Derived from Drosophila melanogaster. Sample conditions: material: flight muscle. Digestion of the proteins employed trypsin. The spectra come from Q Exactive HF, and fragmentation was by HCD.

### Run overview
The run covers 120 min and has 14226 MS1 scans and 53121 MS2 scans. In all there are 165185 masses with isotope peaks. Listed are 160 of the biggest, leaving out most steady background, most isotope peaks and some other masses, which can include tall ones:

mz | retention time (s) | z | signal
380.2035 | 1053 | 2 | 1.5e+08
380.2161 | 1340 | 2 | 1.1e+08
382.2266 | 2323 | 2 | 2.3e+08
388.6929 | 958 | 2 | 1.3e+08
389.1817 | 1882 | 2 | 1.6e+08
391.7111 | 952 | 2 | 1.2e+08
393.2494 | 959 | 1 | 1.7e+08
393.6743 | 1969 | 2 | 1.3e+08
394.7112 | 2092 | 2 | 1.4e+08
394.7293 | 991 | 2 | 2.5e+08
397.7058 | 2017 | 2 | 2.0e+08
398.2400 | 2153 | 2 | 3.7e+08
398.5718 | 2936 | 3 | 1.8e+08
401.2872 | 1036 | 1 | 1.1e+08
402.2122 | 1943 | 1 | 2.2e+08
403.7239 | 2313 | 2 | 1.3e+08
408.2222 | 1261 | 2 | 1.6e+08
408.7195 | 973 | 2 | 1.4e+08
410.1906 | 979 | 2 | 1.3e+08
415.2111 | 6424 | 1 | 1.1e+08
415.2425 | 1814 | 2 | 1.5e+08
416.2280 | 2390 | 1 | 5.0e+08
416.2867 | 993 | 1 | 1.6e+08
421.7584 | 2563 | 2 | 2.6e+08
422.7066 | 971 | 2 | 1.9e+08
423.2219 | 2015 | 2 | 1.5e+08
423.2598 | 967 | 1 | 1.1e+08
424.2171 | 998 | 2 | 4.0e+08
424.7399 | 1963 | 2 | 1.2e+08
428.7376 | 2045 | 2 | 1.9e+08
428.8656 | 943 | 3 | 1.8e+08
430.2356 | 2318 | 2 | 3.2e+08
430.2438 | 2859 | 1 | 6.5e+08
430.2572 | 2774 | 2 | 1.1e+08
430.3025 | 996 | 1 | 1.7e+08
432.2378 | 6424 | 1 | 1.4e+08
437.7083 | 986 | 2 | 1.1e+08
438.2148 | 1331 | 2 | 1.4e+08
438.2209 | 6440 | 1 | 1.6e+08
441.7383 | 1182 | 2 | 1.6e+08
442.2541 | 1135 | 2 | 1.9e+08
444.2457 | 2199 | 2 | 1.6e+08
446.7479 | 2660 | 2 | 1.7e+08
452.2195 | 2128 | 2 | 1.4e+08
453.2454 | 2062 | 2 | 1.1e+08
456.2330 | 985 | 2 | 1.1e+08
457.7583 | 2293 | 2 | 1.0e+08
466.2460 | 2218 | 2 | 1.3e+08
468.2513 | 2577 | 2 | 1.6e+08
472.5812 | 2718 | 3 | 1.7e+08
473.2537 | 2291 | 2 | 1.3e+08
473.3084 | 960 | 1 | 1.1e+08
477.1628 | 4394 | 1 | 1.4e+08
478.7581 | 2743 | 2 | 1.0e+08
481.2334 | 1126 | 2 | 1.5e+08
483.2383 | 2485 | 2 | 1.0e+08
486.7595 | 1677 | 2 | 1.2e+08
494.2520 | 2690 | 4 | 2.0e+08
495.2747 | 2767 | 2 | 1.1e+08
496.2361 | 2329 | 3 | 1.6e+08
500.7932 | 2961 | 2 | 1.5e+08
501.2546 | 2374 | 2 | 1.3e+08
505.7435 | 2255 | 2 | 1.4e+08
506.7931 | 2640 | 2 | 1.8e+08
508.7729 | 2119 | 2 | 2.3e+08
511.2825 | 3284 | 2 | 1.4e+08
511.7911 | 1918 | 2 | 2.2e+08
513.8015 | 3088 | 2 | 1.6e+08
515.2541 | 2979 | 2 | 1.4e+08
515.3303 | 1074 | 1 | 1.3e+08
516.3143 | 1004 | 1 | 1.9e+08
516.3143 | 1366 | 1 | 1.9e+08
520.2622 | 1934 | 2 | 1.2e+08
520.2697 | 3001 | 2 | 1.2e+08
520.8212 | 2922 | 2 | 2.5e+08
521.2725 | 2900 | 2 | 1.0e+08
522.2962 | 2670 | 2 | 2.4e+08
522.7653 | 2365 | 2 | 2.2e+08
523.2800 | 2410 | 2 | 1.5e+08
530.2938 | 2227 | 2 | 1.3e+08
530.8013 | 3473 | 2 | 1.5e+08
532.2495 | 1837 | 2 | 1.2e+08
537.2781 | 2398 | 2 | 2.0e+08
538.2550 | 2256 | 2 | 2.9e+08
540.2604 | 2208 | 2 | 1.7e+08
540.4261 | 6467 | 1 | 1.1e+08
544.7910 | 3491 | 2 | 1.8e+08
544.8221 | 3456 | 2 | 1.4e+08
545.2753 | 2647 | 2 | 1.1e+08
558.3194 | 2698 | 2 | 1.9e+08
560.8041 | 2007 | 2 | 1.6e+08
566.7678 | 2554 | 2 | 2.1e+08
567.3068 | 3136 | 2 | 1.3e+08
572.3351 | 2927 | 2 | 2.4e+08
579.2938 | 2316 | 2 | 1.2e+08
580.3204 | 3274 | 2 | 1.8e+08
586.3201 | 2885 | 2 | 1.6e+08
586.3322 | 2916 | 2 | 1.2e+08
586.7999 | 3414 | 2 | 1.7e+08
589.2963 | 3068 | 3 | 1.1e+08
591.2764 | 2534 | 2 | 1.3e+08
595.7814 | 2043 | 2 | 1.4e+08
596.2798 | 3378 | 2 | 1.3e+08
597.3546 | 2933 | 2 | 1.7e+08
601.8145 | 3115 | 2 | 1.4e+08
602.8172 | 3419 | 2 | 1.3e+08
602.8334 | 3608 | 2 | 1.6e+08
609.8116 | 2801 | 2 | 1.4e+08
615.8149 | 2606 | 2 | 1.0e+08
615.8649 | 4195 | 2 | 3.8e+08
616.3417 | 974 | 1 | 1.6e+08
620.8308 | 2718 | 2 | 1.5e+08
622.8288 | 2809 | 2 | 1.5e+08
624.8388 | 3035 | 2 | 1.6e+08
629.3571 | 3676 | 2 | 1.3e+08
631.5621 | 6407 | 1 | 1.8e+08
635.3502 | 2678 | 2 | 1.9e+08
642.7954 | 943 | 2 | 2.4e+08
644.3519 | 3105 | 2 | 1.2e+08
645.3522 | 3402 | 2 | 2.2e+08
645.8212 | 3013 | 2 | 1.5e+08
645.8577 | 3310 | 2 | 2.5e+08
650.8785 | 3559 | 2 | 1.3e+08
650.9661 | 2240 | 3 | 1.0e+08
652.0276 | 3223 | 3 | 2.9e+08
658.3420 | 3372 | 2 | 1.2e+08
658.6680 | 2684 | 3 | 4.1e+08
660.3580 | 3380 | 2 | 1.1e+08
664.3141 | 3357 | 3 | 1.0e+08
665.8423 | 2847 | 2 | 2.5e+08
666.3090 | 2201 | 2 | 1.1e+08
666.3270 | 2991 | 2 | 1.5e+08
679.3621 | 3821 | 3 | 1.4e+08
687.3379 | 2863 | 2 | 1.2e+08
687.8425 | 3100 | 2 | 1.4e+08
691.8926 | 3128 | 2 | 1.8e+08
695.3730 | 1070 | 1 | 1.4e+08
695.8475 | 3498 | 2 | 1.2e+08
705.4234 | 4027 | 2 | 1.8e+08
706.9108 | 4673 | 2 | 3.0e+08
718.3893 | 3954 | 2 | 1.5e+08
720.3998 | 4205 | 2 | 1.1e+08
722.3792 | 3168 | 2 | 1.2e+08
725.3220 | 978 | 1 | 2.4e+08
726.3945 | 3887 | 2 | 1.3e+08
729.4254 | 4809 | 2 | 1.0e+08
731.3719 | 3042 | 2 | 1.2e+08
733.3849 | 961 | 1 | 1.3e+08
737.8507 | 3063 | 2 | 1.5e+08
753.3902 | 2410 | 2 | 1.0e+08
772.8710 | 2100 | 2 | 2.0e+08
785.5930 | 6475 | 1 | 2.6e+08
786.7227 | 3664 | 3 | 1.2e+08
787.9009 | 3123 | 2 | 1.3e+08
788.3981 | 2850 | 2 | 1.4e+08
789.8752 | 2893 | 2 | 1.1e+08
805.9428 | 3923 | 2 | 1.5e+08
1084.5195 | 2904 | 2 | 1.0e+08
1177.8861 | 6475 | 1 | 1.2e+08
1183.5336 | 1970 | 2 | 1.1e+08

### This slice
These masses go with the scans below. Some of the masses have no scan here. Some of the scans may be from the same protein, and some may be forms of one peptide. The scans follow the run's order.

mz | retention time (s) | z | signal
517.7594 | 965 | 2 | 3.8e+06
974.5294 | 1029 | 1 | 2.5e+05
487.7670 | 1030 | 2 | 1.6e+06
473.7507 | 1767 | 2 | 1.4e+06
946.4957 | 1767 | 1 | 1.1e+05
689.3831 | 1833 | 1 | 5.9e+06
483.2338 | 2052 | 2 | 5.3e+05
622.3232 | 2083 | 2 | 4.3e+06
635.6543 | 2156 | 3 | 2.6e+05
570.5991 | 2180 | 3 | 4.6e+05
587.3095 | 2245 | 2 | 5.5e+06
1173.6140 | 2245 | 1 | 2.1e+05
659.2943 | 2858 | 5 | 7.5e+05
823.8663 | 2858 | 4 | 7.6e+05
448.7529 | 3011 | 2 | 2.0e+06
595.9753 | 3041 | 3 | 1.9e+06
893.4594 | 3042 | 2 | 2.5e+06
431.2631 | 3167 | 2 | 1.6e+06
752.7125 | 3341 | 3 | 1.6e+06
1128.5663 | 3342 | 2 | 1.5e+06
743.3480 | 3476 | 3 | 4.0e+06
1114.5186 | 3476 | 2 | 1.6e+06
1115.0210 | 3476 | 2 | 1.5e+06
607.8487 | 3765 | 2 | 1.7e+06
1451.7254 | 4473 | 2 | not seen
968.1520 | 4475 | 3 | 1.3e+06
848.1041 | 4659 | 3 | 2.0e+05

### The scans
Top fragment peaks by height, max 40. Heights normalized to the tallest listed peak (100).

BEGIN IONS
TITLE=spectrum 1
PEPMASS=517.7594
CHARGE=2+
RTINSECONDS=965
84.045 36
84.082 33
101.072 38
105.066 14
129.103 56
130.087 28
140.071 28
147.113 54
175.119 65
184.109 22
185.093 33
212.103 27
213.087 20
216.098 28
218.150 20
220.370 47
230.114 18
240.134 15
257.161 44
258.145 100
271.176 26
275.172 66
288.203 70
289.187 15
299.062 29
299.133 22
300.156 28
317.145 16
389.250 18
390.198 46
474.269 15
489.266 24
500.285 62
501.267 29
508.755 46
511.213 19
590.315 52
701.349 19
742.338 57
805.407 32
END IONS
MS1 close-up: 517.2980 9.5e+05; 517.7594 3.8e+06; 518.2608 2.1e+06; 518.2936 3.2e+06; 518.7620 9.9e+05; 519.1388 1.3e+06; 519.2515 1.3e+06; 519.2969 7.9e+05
Proposed peptide: QTSQTVDQK
Confidence: 99%
From: FI07350p (CG1648-RB, C9QP80)
Fragment assignments:
Imm-Q-17: 84.045
Imm-K-17: 84.082
a1: 101.072
y1-18: 129.103
y1-17: 130.087
y1: 147.113
b2-18: 212.103
b2-17: 213.087
internal SQ: 216.098
b2: 230.114
y2-18: 257.161
y2-17: 258.145
y2: 275.172
b3-18: 299.133
b3: 317.145
y3: 390.198
y4: 489.266
parent-18^2+: 508.755
y5: 590.315
y6-17: 701.349
b7-18: 742.338
y7: 805.407

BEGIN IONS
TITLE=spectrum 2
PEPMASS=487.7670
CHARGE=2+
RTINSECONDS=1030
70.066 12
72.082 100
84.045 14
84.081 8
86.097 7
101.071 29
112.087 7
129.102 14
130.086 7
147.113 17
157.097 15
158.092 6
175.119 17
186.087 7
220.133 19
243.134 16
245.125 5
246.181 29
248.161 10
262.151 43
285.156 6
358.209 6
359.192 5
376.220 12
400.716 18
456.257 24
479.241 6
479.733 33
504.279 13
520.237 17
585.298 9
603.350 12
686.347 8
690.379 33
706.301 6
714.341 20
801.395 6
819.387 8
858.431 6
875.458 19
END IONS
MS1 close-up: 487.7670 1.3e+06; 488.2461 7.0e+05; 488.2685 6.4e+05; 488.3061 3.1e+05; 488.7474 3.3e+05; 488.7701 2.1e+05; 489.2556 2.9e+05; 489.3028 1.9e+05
Proposed peptide: VGQSVQQTK
Confidence: 99%
From: FI07350p (CG1648-RB, C9QP80)
Fragment assignments:
Imm-V: 72.082
Imm-Q-17: 84.045
Imm-K-17: 84.081
Imm-Q: 101.071
a2: 129.102
y1-17: 130.086
y1: 147.113
b2: 157.097
internal GQ-28: 158.092
internal GQ: 186.087
y2: 248.161
b3: 285.156
y3-18: 358.209
y3-17: 359.192
y3: 376.220
y7-18^2+: 400.716
y4: 504.279
y5: 603.350
y6: 690.379
y8-17: 858.431
y8: 875.458
Apparently also in the isolation window: RLADEESR [z=2] - y1 175.119, y2 262.151, b4 456.257, y4 520.237, b5 585.298, y6 706.301, b6 714.341, y7 819.387

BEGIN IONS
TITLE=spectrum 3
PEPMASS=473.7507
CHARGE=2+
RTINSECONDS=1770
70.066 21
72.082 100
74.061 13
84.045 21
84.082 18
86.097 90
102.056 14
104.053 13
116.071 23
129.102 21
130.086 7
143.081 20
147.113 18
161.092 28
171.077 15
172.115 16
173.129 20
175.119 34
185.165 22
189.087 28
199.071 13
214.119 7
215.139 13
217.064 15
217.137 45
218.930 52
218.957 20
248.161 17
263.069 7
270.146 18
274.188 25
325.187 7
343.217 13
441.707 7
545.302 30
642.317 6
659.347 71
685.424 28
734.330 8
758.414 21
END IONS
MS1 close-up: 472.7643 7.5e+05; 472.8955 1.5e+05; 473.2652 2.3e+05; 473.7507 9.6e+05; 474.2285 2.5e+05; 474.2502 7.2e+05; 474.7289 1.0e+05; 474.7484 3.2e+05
Proposed peptide: STVNAAEVR
Confidence: 99%
From: GH19483p (Dmel\CG9581, Q9W5W7)
Fragment assignments:
Imm-V: 72.082
Imm-T: 74.061
Imm-E-18: 84.045
Imm-E: 102.056
a2: 161.092
b2-18: 171.077
y1: 175.119
b2: 189.087
b3-18: 270.146
y2: 274.188
y5: 545.302
y6-17: 642.317
y6: 659.347
y7: 758.414

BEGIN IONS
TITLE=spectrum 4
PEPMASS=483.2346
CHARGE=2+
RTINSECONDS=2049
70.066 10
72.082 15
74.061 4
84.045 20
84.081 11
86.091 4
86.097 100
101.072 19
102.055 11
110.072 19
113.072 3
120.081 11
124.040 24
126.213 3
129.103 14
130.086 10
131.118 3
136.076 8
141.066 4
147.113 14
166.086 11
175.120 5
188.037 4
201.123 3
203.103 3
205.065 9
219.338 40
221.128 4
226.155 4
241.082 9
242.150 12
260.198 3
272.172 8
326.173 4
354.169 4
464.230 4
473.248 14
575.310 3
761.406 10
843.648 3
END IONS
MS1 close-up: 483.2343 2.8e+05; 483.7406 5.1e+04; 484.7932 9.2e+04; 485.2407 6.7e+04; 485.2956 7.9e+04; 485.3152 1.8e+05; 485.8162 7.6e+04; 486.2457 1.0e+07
Proposed peptide: GM[Oxidation]SVDEALK
Confidence: 99%
From: Large ribosomal subunit protein uL22m (mRpL22, Q9VXB5)
Fragment assignments:
Imm-V: 72.082
Imm-E-18: 84.045
Imm-K-17: 84.081
Imm-L/I: 86.097
Imm-E: 102.055
y1-18: 129.103
y1-17: 130.086
b2-64: 141.066
y1: 147.113
b2: 205.065
y2: 260.198
y5: 575.310
y7: 761.406

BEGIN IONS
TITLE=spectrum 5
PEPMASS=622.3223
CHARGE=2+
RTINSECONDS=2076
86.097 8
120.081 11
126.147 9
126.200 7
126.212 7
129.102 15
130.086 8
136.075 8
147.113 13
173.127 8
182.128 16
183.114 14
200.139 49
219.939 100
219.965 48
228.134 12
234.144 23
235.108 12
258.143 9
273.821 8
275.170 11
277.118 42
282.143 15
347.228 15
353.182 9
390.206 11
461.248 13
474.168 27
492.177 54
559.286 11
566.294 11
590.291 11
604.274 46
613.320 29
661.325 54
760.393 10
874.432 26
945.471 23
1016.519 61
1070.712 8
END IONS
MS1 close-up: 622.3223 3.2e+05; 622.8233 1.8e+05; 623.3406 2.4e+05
Proposed peptide: QVAANVAEASQR
Confidence: 99%
From: FI07350p (CG1648-RB, C9QP80)
Fragment assignments:
a2: 200.139
b2: 228.134
b3-17: 282.143
b4-17: 353.182
y3: 390.206
y4: 461.248
b6-17: 566.294
y5: 590.291
parent-18^2+: 613.320
y6: 661.325
y7: 760.393
y8: 874.432
y9: 945.471
y10: 1016.519

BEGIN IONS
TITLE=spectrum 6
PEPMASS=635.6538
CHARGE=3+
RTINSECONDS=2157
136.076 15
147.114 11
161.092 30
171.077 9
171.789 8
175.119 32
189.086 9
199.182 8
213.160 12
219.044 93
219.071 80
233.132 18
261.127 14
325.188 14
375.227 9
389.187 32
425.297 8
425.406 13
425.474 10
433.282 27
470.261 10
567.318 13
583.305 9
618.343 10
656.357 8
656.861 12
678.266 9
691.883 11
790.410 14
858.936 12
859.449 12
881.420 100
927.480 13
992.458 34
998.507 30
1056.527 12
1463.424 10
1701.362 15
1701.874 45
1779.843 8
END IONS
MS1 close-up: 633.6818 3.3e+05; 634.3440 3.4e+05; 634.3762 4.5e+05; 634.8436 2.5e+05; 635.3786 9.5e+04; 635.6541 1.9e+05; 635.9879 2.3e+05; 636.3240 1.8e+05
Proposed peptide: TSGNYATVIAHNQDTK[Carbamidomethyl]K
Confidence: 70%
From: Large ribosomal subunit protein uL2 (RpL8, Q9V3G1), if the peptide is right
Fragment assignments:
Imm-Y: 136.076
y1: 147.114
a2: 161.092
b2-18: 171.077
b2: 189.086
y3: 433.282
y11^2+: 656.357
y11^2+ iso1: 656.861
b7-17: 678.266
y12^2+: 691.883
y6: 790.410
y15^2+: 858.936
y7: 927.480
y8: 998.507

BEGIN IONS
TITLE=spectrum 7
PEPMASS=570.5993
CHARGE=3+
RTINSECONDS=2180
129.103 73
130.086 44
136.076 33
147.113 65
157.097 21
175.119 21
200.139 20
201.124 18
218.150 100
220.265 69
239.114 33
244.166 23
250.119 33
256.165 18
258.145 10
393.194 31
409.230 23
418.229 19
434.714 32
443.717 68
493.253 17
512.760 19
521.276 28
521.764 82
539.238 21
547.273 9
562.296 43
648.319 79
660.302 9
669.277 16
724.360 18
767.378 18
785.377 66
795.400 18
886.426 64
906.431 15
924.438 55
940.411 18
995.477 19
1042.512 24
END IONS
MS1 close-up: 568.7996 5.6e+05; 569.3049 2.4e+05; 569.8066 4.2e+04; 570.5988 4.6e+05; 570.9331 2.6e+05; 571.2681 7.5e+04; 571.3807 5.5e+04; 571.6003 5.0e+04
Proposed peptide: NYILEHNEC[Carbamidomethyl]QPHR
Confidence: 90%
From: SD01558p (mcw, Q8T9G7)
Fragment assignments:
Imm-Y: 136.076
y1: 175.119
a2: 250.119
y3: 409.230
y8^2+: 539.238
y10^2+: 660.302
y7: 940.411

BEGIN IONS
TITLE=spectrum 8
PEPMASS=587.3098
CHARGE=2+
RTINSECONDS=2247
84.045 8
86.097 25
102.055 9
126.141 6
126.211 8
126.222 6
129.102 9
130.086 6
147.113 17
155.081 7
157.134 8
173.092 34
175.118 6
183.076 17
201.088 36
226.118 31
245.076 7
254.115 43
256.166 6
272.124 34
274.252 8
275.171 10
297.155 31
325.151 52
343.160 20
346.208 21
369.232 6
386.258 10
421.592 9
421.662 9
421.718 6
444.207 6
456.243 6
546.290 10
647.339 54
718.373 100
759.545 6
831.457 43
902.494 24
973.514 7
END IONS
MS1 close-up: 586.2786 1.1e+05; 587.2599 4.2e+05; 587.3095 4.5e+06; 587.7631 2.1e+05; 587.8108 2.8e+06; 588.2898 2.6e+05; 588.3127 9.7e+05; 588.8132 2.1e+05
Proposed peptide: EAAALATAEAQK
Confidence: 99%
From: FI07350p (CG1648-RB, C9QP80)
Fragment assignments:
Imm-E-18: 84.045
Imm-L/I: 86.097
a1: 102.055
y1-18: 129.102
y1-17: 130.086
y1: 147.113
a2: 173.092
b2-18: 183.076
b2: 201.088
b3-18: 254.115
internal AAL: 256.166
b3: 272.124
y2: 275.171
b4-18: 325.151
b4: 343.160
y3: 346.208
b5: 456.243
y5: 546.290
y6: 647.339
y7: 718.373
y8: 831.457
y9: 902.494

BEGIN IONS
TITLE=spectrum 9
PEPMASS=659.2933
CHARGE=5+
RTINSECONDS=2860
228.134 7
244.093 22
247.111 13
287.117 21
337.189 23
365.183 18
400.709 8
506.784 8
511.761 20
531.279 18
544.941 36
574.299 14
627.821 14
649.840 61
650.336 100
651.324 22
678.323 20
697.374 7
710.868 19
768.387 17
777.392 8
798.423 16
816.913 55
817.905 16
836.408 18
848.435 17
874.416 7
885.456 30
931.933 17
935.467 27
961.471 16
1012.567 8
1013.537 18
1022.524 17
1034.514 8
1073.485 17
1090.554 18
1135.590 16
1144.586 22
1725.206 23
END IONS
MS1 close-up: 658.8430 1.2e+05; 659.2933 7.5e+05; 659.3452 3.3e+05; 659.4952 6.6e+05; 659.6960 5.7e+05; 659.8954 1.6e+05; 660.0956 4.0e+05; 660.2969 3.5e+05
Proposed peptide: GDYLTHEDQGADGADDPDDAVLHSTTGHQVR
Confidence: 90%
From: Neurexin-4 (Nrx-IV, Q94887)
Fragment assignments:
internal GAD: 244.093
y9^2+: 511.761
y15^3+: 544.941
y6: 697.374
y13^2+: 710.868
y14^2+: 768.387
y7: 798.423
y15^2+: 816.913
y16^2+: 874.416
y8: 885.456
y17^2+: 931.933
y9: 1022.524
y10: 1135.590

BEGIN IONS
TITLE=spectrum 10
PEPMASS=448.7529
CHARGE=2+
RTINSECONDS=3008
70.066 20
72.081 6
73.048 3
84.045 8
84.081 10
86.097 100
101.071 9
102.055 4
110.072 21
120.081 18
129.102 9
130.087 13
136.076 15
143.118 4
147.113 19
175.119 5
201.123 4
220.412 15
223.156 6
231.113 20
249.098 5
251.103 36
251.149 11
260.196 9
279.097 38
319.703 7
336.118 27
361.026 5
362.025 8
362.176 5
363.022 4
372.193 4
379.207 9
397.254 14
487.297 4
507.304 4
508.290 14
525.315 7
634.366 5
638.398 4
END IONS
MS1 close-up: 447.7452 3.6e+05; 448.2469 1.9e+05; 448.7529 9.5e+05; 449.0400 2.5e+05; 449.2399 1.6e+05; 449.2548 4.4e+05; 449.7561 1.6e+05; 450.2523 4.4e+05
Proposed peptide: NGLSQHIK
Confidence: 70%
Other possibilities: NGSLQHIK (prob. 5%)
From: FI03638p (CG10431-RA, B6IDL4), if the peptide is right
Fragment assignments, taking the likeliest candidate:
Imm-Q-17: 84.045
Imm-K-17: 84.081
Imm-L/I: 86.097
Imm-Q: 101.071
Imm-H: 110.072
y1-18: 129.102
y1-17: 130.087
y1: 147.113
y2: 260.196
b4: 372.193
internal QHI: 379.207
y3: 397.254
y4-18: 507.304
y4-17: 508.290
y4: 525.315

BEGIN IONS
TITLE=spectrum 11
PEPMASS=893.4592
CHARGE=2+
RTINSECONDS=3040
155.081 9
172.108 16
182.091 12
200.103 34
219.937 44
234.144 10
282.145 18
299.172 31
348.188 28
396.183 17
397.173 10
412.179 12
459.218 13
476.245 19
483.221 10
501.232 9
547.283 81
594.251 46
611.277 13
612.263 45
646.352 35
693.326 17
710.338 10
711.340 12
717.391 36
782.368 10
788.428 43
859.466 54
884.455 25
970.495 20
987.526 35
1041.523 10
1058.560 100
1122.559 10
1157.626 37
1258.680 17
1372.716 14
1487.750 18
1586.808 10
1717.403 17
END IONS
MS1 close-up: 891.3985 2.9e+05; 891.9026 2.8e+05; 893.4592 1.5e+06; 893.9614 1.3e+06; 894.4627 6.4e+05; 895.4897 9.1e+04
Proposed peptide: QAVDNTVAQAAAVAQNSK
Confidence: 99%
From: FI07350p (CG1648-RB, C9QP80)
Fragment assignments:
a2: 172.108
b2-18: 182.091
b2: 200.103
y2: 234.144
b3-17: 282.145
b3: 299.172
y3: 348.188
b4-18: 396.183
b4-17: 397.173
y4-17: 459.218
y4: 476.245
y5: 547.283
b6-18: 611.277
b6-17: 612.263
y6: 646.352
b7-18: 710.338
b7-17: 711.340
y7: 717.391
b8-17: 782.368
y8: 788.428
y9: 859.466
parent-18^2+: 884.455
y10-17: 970.495
y10: 987.526
y11-17: 1041.523
y11: 1058.560
b12-18: 1122.559
y12: 1157.626
y13: 1258.680
y14: 1372.716
y15: 1487.750
y16: 1586.808

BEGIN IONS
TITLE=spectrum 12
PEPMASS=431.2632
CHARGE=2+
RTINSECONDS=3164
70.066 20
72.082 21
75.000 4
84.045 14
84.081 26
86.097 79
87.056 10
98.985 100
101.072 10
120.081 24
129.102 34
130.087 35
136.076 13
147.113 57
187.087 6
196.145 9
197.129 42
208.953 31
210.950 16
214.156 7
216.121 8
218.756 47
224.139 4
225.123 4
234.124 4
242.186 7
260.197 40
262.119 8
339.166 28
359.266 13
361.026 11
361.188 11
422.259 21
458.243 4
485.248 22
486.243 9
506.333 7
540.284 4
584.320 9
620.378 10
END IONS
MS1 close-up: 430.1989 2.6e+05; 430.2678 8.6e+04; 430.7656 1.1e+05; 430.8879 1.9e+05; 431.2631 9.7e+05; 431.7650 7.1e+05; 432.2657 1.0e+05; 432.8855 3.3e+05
Proposed peptide: QLNFVLK
Confidence: 99%
From: Large ribosomal subunit protein uL22m (mRpL22, Q9VXB5)
Fragment assignments:
Imm-V: 72.082
Imm-Q-17: 84.045
Imm-K-17: 84.081
Imm-L/I: 86.097
Imm-N: 87.056
a1: 101.072
Imm-F: 120.081
y1-18: 129.102
y1-17: 130.087
y1: 147.113
a2: 214.156
b2-18: 224.139
b2-17: 225.123
internal NF-28: 234.124
y2-18: 242.186
y2: 260.197
internal NF: 262.119
b3-17: 339.166
y3: 359.266
internal NFV: 361.188
parent-18^2+: 422.259
b4-18: 485.248
y4: 506.333
b5-18: 584.320
y5: 620.378

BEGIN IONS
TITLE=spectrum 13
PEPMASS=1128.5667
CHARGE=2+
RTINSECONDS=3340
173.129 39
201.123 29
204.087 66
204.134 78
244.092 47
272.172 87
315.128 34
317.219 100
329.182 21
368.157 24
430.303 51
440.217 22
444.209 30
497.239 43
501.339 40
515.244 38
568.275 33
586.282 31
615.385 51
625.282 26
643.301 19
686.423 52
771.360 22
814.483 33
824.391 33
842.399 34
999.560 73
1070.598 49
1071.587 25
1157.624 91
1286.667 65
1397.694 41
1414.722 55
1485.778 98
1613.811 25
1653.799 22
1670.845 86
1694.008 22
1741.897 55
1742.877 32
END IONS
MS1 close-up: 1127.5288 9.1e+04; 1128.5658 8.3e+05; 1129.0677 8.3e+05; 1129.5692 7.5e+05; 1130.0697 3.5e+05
Proposed peptide: TVQDAAGQAQESAGQQANALLGK
Confidence: 99%
From: FI07350p (CG1648-RB, C9QP80)
Fragment assignments:
a2: 173.129
b2: 201.123
y2: 204.134
internal QD: 244.092
internal QDA: 315.128
y3: 317.219
b3: 329.182
y4: 430.303
b4: 444.209
b5-18: 497.239
y5: 501.339
b5: 515.244
b6-18: 568.275
b6: 586.282
y6: 615.385
b7: 643.301
y7: 686.423
b8: 771.360
y8: 814.483
b9-18: 824.391
b9: 842.399
y10: 999.560
y11: 1070.598
y12: 1157.624
y13: 1286.667
y14-17: 1397.694
y14: 1414.722
y15: 1485.778
y16: 1613.811
y17-17: 1653.799
y17: 1670.845
y18: 1741.897

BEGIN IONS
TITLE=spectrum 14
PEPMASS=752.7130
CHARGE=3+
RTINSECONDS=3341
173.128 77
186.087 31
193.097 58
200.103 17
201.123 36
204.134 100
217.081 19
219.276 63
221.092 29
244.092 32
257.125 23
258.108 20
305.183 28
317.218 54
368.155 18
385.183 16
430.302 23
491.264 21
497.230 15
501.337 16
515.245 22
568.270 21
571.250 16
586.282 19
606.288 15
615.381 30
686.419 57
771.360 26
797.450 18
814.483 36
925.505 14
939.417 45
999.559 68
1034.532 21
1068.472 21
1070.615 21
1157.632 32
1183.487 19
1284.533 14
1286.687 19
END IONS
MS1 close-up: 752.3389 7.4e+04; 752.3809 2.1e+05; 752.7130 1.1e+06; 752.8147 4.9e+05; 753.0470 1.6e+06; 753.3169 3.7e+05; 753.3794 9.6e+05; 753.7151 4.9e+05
Same neutral mass as scan 13, at another charge and at about the same time. Shared peaks include that scan's y3, y4, y5, y6, y7, y8, y10 and y12.
Proposed peptide: TVQDAAGQAQESAGQQANALLGK
Confidence: 99%
From: FI07350p (CG1648-RB, C9QP80)
Fragment assignments:
a2: 173.128
internal GQ: 186.087
internal QA: 200.103
b2: 201.123
y2: 204.134
internal ES: 217.081
internal QD: 244.092
internal QQ: 257.125
internal QE: 258.108
y3: 317.218
internal GQAQ: 385.183
y4: 430.302
b5-18: 497.230
y5: 501.337
b5: 515.245
b6-18: 568.270
b6: 586.282
y6: 615.381
y7: 686.419
b8: 771.360
y8-17: 797.450
y8: 814.483
y9-17: 925.505
y10: 999.559
y12: 1157.632

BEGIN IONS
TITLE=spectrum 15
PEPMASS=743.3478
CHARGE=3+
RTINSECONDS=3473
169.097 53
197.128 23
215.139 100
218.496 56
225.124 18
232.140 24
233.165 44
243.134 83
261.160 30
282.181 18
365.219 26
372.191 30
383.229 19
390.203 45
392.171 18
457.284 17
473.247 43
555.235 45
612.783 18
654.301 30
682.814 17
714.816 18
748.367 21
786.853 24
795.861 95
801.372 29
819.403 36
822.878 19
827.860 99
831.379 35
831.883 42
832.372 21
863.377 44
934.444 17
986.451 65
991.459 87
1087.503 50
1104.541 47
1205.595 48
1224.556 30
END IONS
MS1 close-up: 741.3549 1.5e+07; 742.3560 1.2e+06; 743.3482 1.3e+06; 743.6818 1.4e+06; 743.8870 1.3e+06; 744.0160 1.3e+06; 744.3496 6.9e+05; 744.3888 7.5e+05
Proposed peptide: ELFIAPEGM[Oxidation]HTGQFVYC[Carbamidomethyl]GR
Confidence: 99%
From: Large ribosomal subunit protein uL2 (RpL8, Q9V3G1)
Fragment assignments:
internal AP: 169.097
a2: 215.139
b2-18: 225.124
y2: 232.140
internal LF-28: 233.165
b2: 243.134
internal LF: 261.160
internal IAP: 282.181
b3-18: 372.191
b3: 390.203
y3: 392.171
y4: 555.235
y10^2+: 612.783
y5: 654.301
y12-64^2+: 682.814
y12^2+: 714.816
y14-64^2+: 795.861
y6: 801.372
y14^2+: 827.860
y15-64^2+: 831.379
y15-64^2+ iso1: 831.883
y15^2+: 863.377
y8: 986.451
y9: 1087.503
y10: 1224.556

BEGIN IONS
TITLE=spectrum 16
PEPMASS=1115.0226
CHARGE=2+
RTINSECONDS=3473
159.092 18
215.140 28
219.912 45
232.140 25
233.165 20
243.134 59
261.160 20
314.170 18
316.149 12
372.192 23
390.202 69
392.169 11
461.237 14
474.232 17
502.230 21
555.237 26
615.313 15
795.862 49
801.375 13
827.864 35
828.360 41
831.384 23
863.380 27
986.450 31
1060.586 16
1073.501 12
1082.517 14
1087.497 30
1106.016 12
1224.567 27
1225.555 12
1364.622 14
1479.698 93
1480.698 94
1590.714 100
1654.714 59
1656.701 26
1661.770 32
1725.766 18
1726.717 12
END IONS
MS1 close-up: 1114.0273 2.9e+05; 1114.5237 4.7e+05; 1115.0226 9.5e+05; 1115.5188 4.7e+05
Proposed peptide: ELFIAPEGM[Oxidation]HTGQFVYC[Carbamidomethyl]GR with an M+1 precursor
Confidence: 99%
From: Large ribosomal subunit protein uL2 (RpL8, Q9V3G1)
Fragment assignments:
a2: 215.140
y2: 232.140
internal LF-28: 233.165
b2: 243.134
internal LF: 261.160
b3-18: 372.192
b3: 390.202
y3: 392.169
y4: 555.237
y14-64^2+: 795.862
y6: 801.375
y14^2+: 827.864
y14^2+ iso1: 828.360
y15-64^2+: 831.384
y15^2+: 863.380
y8: 986.450
parent-64^2+: 1082.517
y9: 1087.497
parent-17^2+: 1106.016
y10: 1224.567
y12-64: 1364.622
y14-64: 1590.714
y14: 1654.714
y15: 1725.766

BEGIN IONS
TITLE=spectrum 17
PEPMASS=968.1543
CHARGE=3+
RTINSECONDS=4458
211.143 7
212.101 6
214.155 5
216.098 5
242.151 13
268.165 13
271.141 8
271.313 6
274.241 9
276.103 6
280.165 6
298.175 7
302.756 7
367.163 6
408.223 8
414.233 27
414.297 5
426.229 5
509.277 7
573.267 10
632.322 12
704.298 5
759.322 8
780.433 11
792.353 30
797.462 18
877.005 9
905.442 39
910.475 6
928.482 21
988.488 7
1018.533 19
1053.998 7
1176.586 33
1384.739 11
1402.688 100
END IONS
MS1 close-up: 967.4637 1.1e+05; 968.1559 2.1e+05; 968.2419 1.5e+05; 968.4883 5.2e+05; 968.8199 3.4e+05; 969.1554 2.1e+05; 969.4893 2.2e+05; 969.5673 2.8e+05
Proposed peptide: ATLQIGNVMPLSQM[Oxidation]PEGTIIC[Carbamidomethyl]NLEEK
Confidence: 85%
From: Large ribosomal subunit protein uL2 (RpL8, Q9V3G1)
Fragment assignments:
internal PL: 211.143
internal LQ-28: 214.155
internal SQ: 216.098
internal LQ: 242.151
b3-18: 268.165
internal GNV: 271.141
internal PLS-18: 280.165
internal PLS: 298.175
b4: 414.233
internal PLSQM[Oxidation]: 573.267
y5: 632.322
b8-17: 780.433
y6: 792.353
b8: 797.462
y7: 905.442
b9-18: 910.475
b9: 928.482
y8: 1018.533
y10: 1176.586
y12: 1402.688

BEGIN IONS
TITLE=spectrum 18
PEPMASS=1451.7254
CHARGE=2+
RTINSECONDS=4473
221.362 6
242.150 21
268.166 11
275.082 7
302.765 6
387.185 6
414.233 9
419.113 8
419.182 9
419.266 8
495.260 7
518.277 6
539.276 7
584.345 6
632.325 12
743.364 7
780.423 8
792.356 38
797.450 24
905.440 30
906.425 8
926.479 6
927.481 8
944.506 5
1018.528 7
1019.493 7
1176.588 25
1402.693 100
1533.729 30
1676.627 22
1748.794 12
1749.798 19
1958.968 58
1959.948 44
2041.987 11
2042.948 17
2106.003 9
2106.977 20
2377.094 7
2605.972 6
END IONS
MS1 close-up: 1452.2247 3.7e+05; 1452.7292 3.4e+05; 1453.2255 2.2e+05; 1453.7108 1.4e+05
Same neutral mass as scan 17, in a different charge state and at about the same time. A modification may sit on another residue here, which would move the fragments between the two sites. Recurring here: that scan's b4, b8, y5, y6, y7, y8, y10 and y12.
Proposed peptide: ATLQIGNVM[Oxidation]PLSQMPEGTIIC[Carbamidomethyl]NLEEK
Confidence: 99%
From: Large ribosomal subunit protein uL2 (RpL8, Q9V3G1)
Fragment assignments:
internal LQ: 242.150
b3-18: 268.166
internal C[Carbamidomethyl]N: 275.082
y3-18: 387.185
b4: 414.233
y4: 518.277
b6: 584.345
y5: 632.325
b8-17: 780.423
y6: 792.356
b8: 797.450
y7: 905.440
b9-18: 926.479
y8: 1018.528
y10: 1176.588
y12: 1402.693
y13: 1533.729
y15: 1748.794
y15 iso1: 1749.798
y17: 1958.968
y18-64: 2041.987
y18: 2106.003

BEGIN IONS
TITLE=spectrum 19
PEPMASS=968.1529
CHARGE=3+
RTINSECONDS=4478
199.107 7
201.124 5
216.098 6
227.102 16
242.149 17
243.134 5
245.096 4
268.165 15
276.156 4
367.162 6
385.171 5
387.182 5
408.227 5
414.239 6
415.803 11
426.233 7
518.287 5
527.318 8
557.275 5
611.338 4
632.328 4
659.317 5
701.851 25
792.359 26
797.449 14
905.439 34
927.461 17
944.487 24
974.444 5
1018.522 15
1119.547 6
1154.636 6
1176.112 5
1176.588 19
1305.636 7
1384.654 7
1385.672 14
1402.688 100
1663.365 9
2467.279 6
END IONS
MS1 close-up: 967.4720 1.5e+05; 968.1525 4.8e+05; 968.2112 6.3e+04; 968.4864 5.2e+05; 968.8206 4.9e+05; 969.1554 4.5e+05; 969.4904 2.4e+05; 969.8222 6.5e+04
Same neutral mass as scan 18, at another charge and at about the same time. Recurring here: scan 18's b8, y4, y5, y6, y7, y8, y10 and y12.
Proposed peptide: ATLQIGNVM[Oxidation]PLSQMPEGTIIC[Carbamidomethyl]NLEEK
Confidence: 99%
From: Large ribosomal subunit protein uL2 (RpL8, Q9V3G1)
Fragment assignments:
internal PE-28: 199.107
internal LS: 201.124
internal SQ: 216.098
internal PE: 227.102
internal LQ: 242.149
internal LE: 243.134
internal M[Oxidation]P: 245.096
b3-18: 268.165
y2: 276.156
internal PEGT: 385.171
y3-18: 387.182
b4: 414.239
internal PLSQ: 426.233
y4: 518.287
b5: 527.318
internal PLSQM: 557.275
internal PEGTII: 611.338
y5: 632.328
y12^2+: 701.851
y6: 792.359
b8: 797.449
y7: 905.439
b9-17: 927.461
b9: 944.487
y8: 1018.522
b11: 1154.636
y10: 1176.588
y11: 1305.636
y12-18: 1384.654
y12-17: 1385.672
y12: 1402.688

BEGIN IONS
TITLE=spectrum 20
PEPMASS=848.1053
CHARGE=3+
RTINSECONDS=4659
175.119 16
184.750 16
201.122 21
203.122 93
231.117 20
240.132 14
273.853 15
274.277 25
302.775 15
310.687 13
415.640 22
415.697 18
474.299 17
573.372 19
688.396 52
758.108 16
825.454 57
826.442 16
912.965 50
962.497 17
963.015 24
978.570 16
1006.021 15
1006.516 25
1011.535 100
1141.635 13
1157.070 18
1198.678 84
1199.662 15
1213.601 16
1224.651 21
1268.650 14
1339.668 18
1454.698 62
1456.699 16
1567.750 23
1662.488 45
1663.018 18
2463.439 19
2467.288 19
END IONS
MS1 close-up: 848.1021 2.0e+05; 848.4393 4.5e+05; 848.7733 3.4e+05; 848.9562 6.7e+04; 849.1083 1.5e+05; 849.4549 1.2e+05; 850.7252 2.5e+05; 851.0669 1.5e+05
Proposed peptide: VMTSLSVGSLLDDNVWHDVVISR
Confidence: 99%
From: Neurexin-4 (Nrx-IV, Q94887)
Fragment assignments:
y1: 175.119
internal SL: 201.122
a2: 203.122
b2: 231.117
y4: 474.299
y5: 573.372
y6: 688.396
y7: 825.454
y16^2+: 912.965
y17^2+: 962.497
y18^2+: 1006.021
y18^2+ iso1: 1006.516
y8: 1011.535
y22-17^2+: 1213.601
y10: 1224.651
y11: 1339.668
y12: 1454.698

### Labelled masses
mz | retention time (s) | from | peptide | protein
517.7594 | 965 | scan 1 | QTSQTVDQK | FI07350p (C9QP80)
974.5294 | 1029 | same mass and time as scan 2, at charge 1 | VGQSVQQTK | FI07350p (C9QP80)
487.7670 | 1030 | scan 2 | VGQSVQQTK | FI07350p (C9QP80)
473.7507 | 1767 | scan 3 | STVNAAEVR | GH19483p (Q9W5W7)
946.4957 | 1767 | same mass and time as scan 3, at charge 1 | STVNAAEVR | GH19483p (Q9W5W7)
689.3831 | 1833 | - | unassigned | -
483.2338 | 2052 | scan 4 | GM[Oxidation]SVDEALK | mRpL22
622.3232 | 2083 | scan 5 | QVAANVAEASQR | FI07350p (C9QP80)
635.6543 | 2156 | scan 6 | TSGNYATVIAHNQDTK[Carbamidomethyl]K (uncertain) | RpL8, if the peptide is right
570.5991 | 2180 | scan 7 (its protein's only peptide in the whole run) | NYILEHNEC[Carbamidomethyl]QPHR | mcw (rests on one peptide)
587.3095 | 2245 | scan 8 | EAAALATAEAQK | FI07350p (C9QP80)
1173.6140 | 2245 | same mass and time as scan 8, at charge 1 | EAAALATAEAQK | FI07350p (C9QP80)
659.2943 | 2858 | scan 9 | GDYLTHEDQGADGADDPDDAVLHSTTGHQVR | Nrx-IV
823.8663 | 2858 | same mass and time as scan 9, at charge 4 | GDYLTHEDQGADGADDPDDAVLHSTTGHQVR | Nrx-IV
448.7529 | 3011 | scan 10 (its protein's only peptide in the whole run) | NGLSQHIK (uncertain) | FI03638p (B6IDL4), if the peptide is right (rests on one peptide)
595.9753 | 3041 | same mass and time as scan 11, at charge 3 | QAVDNTVAQAAAVAQNSK | FI07350p (C9QP80)
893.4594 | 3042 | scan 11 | QAVDNTVAQAAAVAQNSK | FI07350p (C9QP80)
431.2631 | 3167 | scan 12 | QLNFVLK | mRpL22
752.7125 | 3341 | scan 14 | TVQDAAGQAQESAGQQANALLGK | FI07350p (C9QP80)
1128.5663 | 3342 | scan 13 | TVQDAAGQAQESAGQQANALLGK | FI07350p (C9QP80)
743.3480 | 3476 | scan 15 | ELFIAPEGM[Oxidation]HTGQFVYC[Carbamidomethyl]GR | RpL8
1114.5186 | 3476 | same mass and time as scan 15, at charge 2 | ELFIAPEGM[Oxidation]HTGQFVYC[Carbamidomethyl]GR | RpL8
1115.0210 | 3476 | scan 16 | ELFIAPEGM[Oxidation]HTGQFVYC[Carbamidomethyl]GR with an M+1 precursor | RpL8
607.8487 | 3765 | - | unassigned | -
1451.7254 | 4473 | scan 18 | ATLQIGNVM[Oxidation]PLSQMPEGTIIC[Carbamidomethyl]NLEEK | RpL8
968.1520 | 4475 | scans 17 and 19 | ATLQIGNVM[Oxidation]PLSQMPEGTIIC[Carbamidomethyl]NLEEK | RpL8
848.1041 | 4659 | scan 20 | VMTSLSVGSLLDDNVWHDVVISR | Nrx-IV

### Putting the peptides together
- Scans 1, 2, 5, 8, 11, 13 and 14: 6 peptides of FI07350p (CG1648-RB, C9QP80). These scans cover residues 60-68, 81-92, 113-142, 187-195 and 213-235 of its 241 residues.
- Scans 4 and 12: 2 peptides of Large ribosomal subunit protein uL22m (mRpL22, Q9VXB5). These scans cover residues 115-130 of its 233 residues.
- Scans 9 and 20: 2 peptides of Neurexin-4 (Nrx-IV, Q94887). These scans cover residues 259-281 and 1247-1277 of its 1284 residues.
- Scans 15, 16, 17, 18 and 19: 2 peptides of Large ribosomal subunit protein uL2 (RpL8, Q9V3G1). These scans cover residues 74-92 and 94-119 of its 256 residues. Scan 6 may belong here too.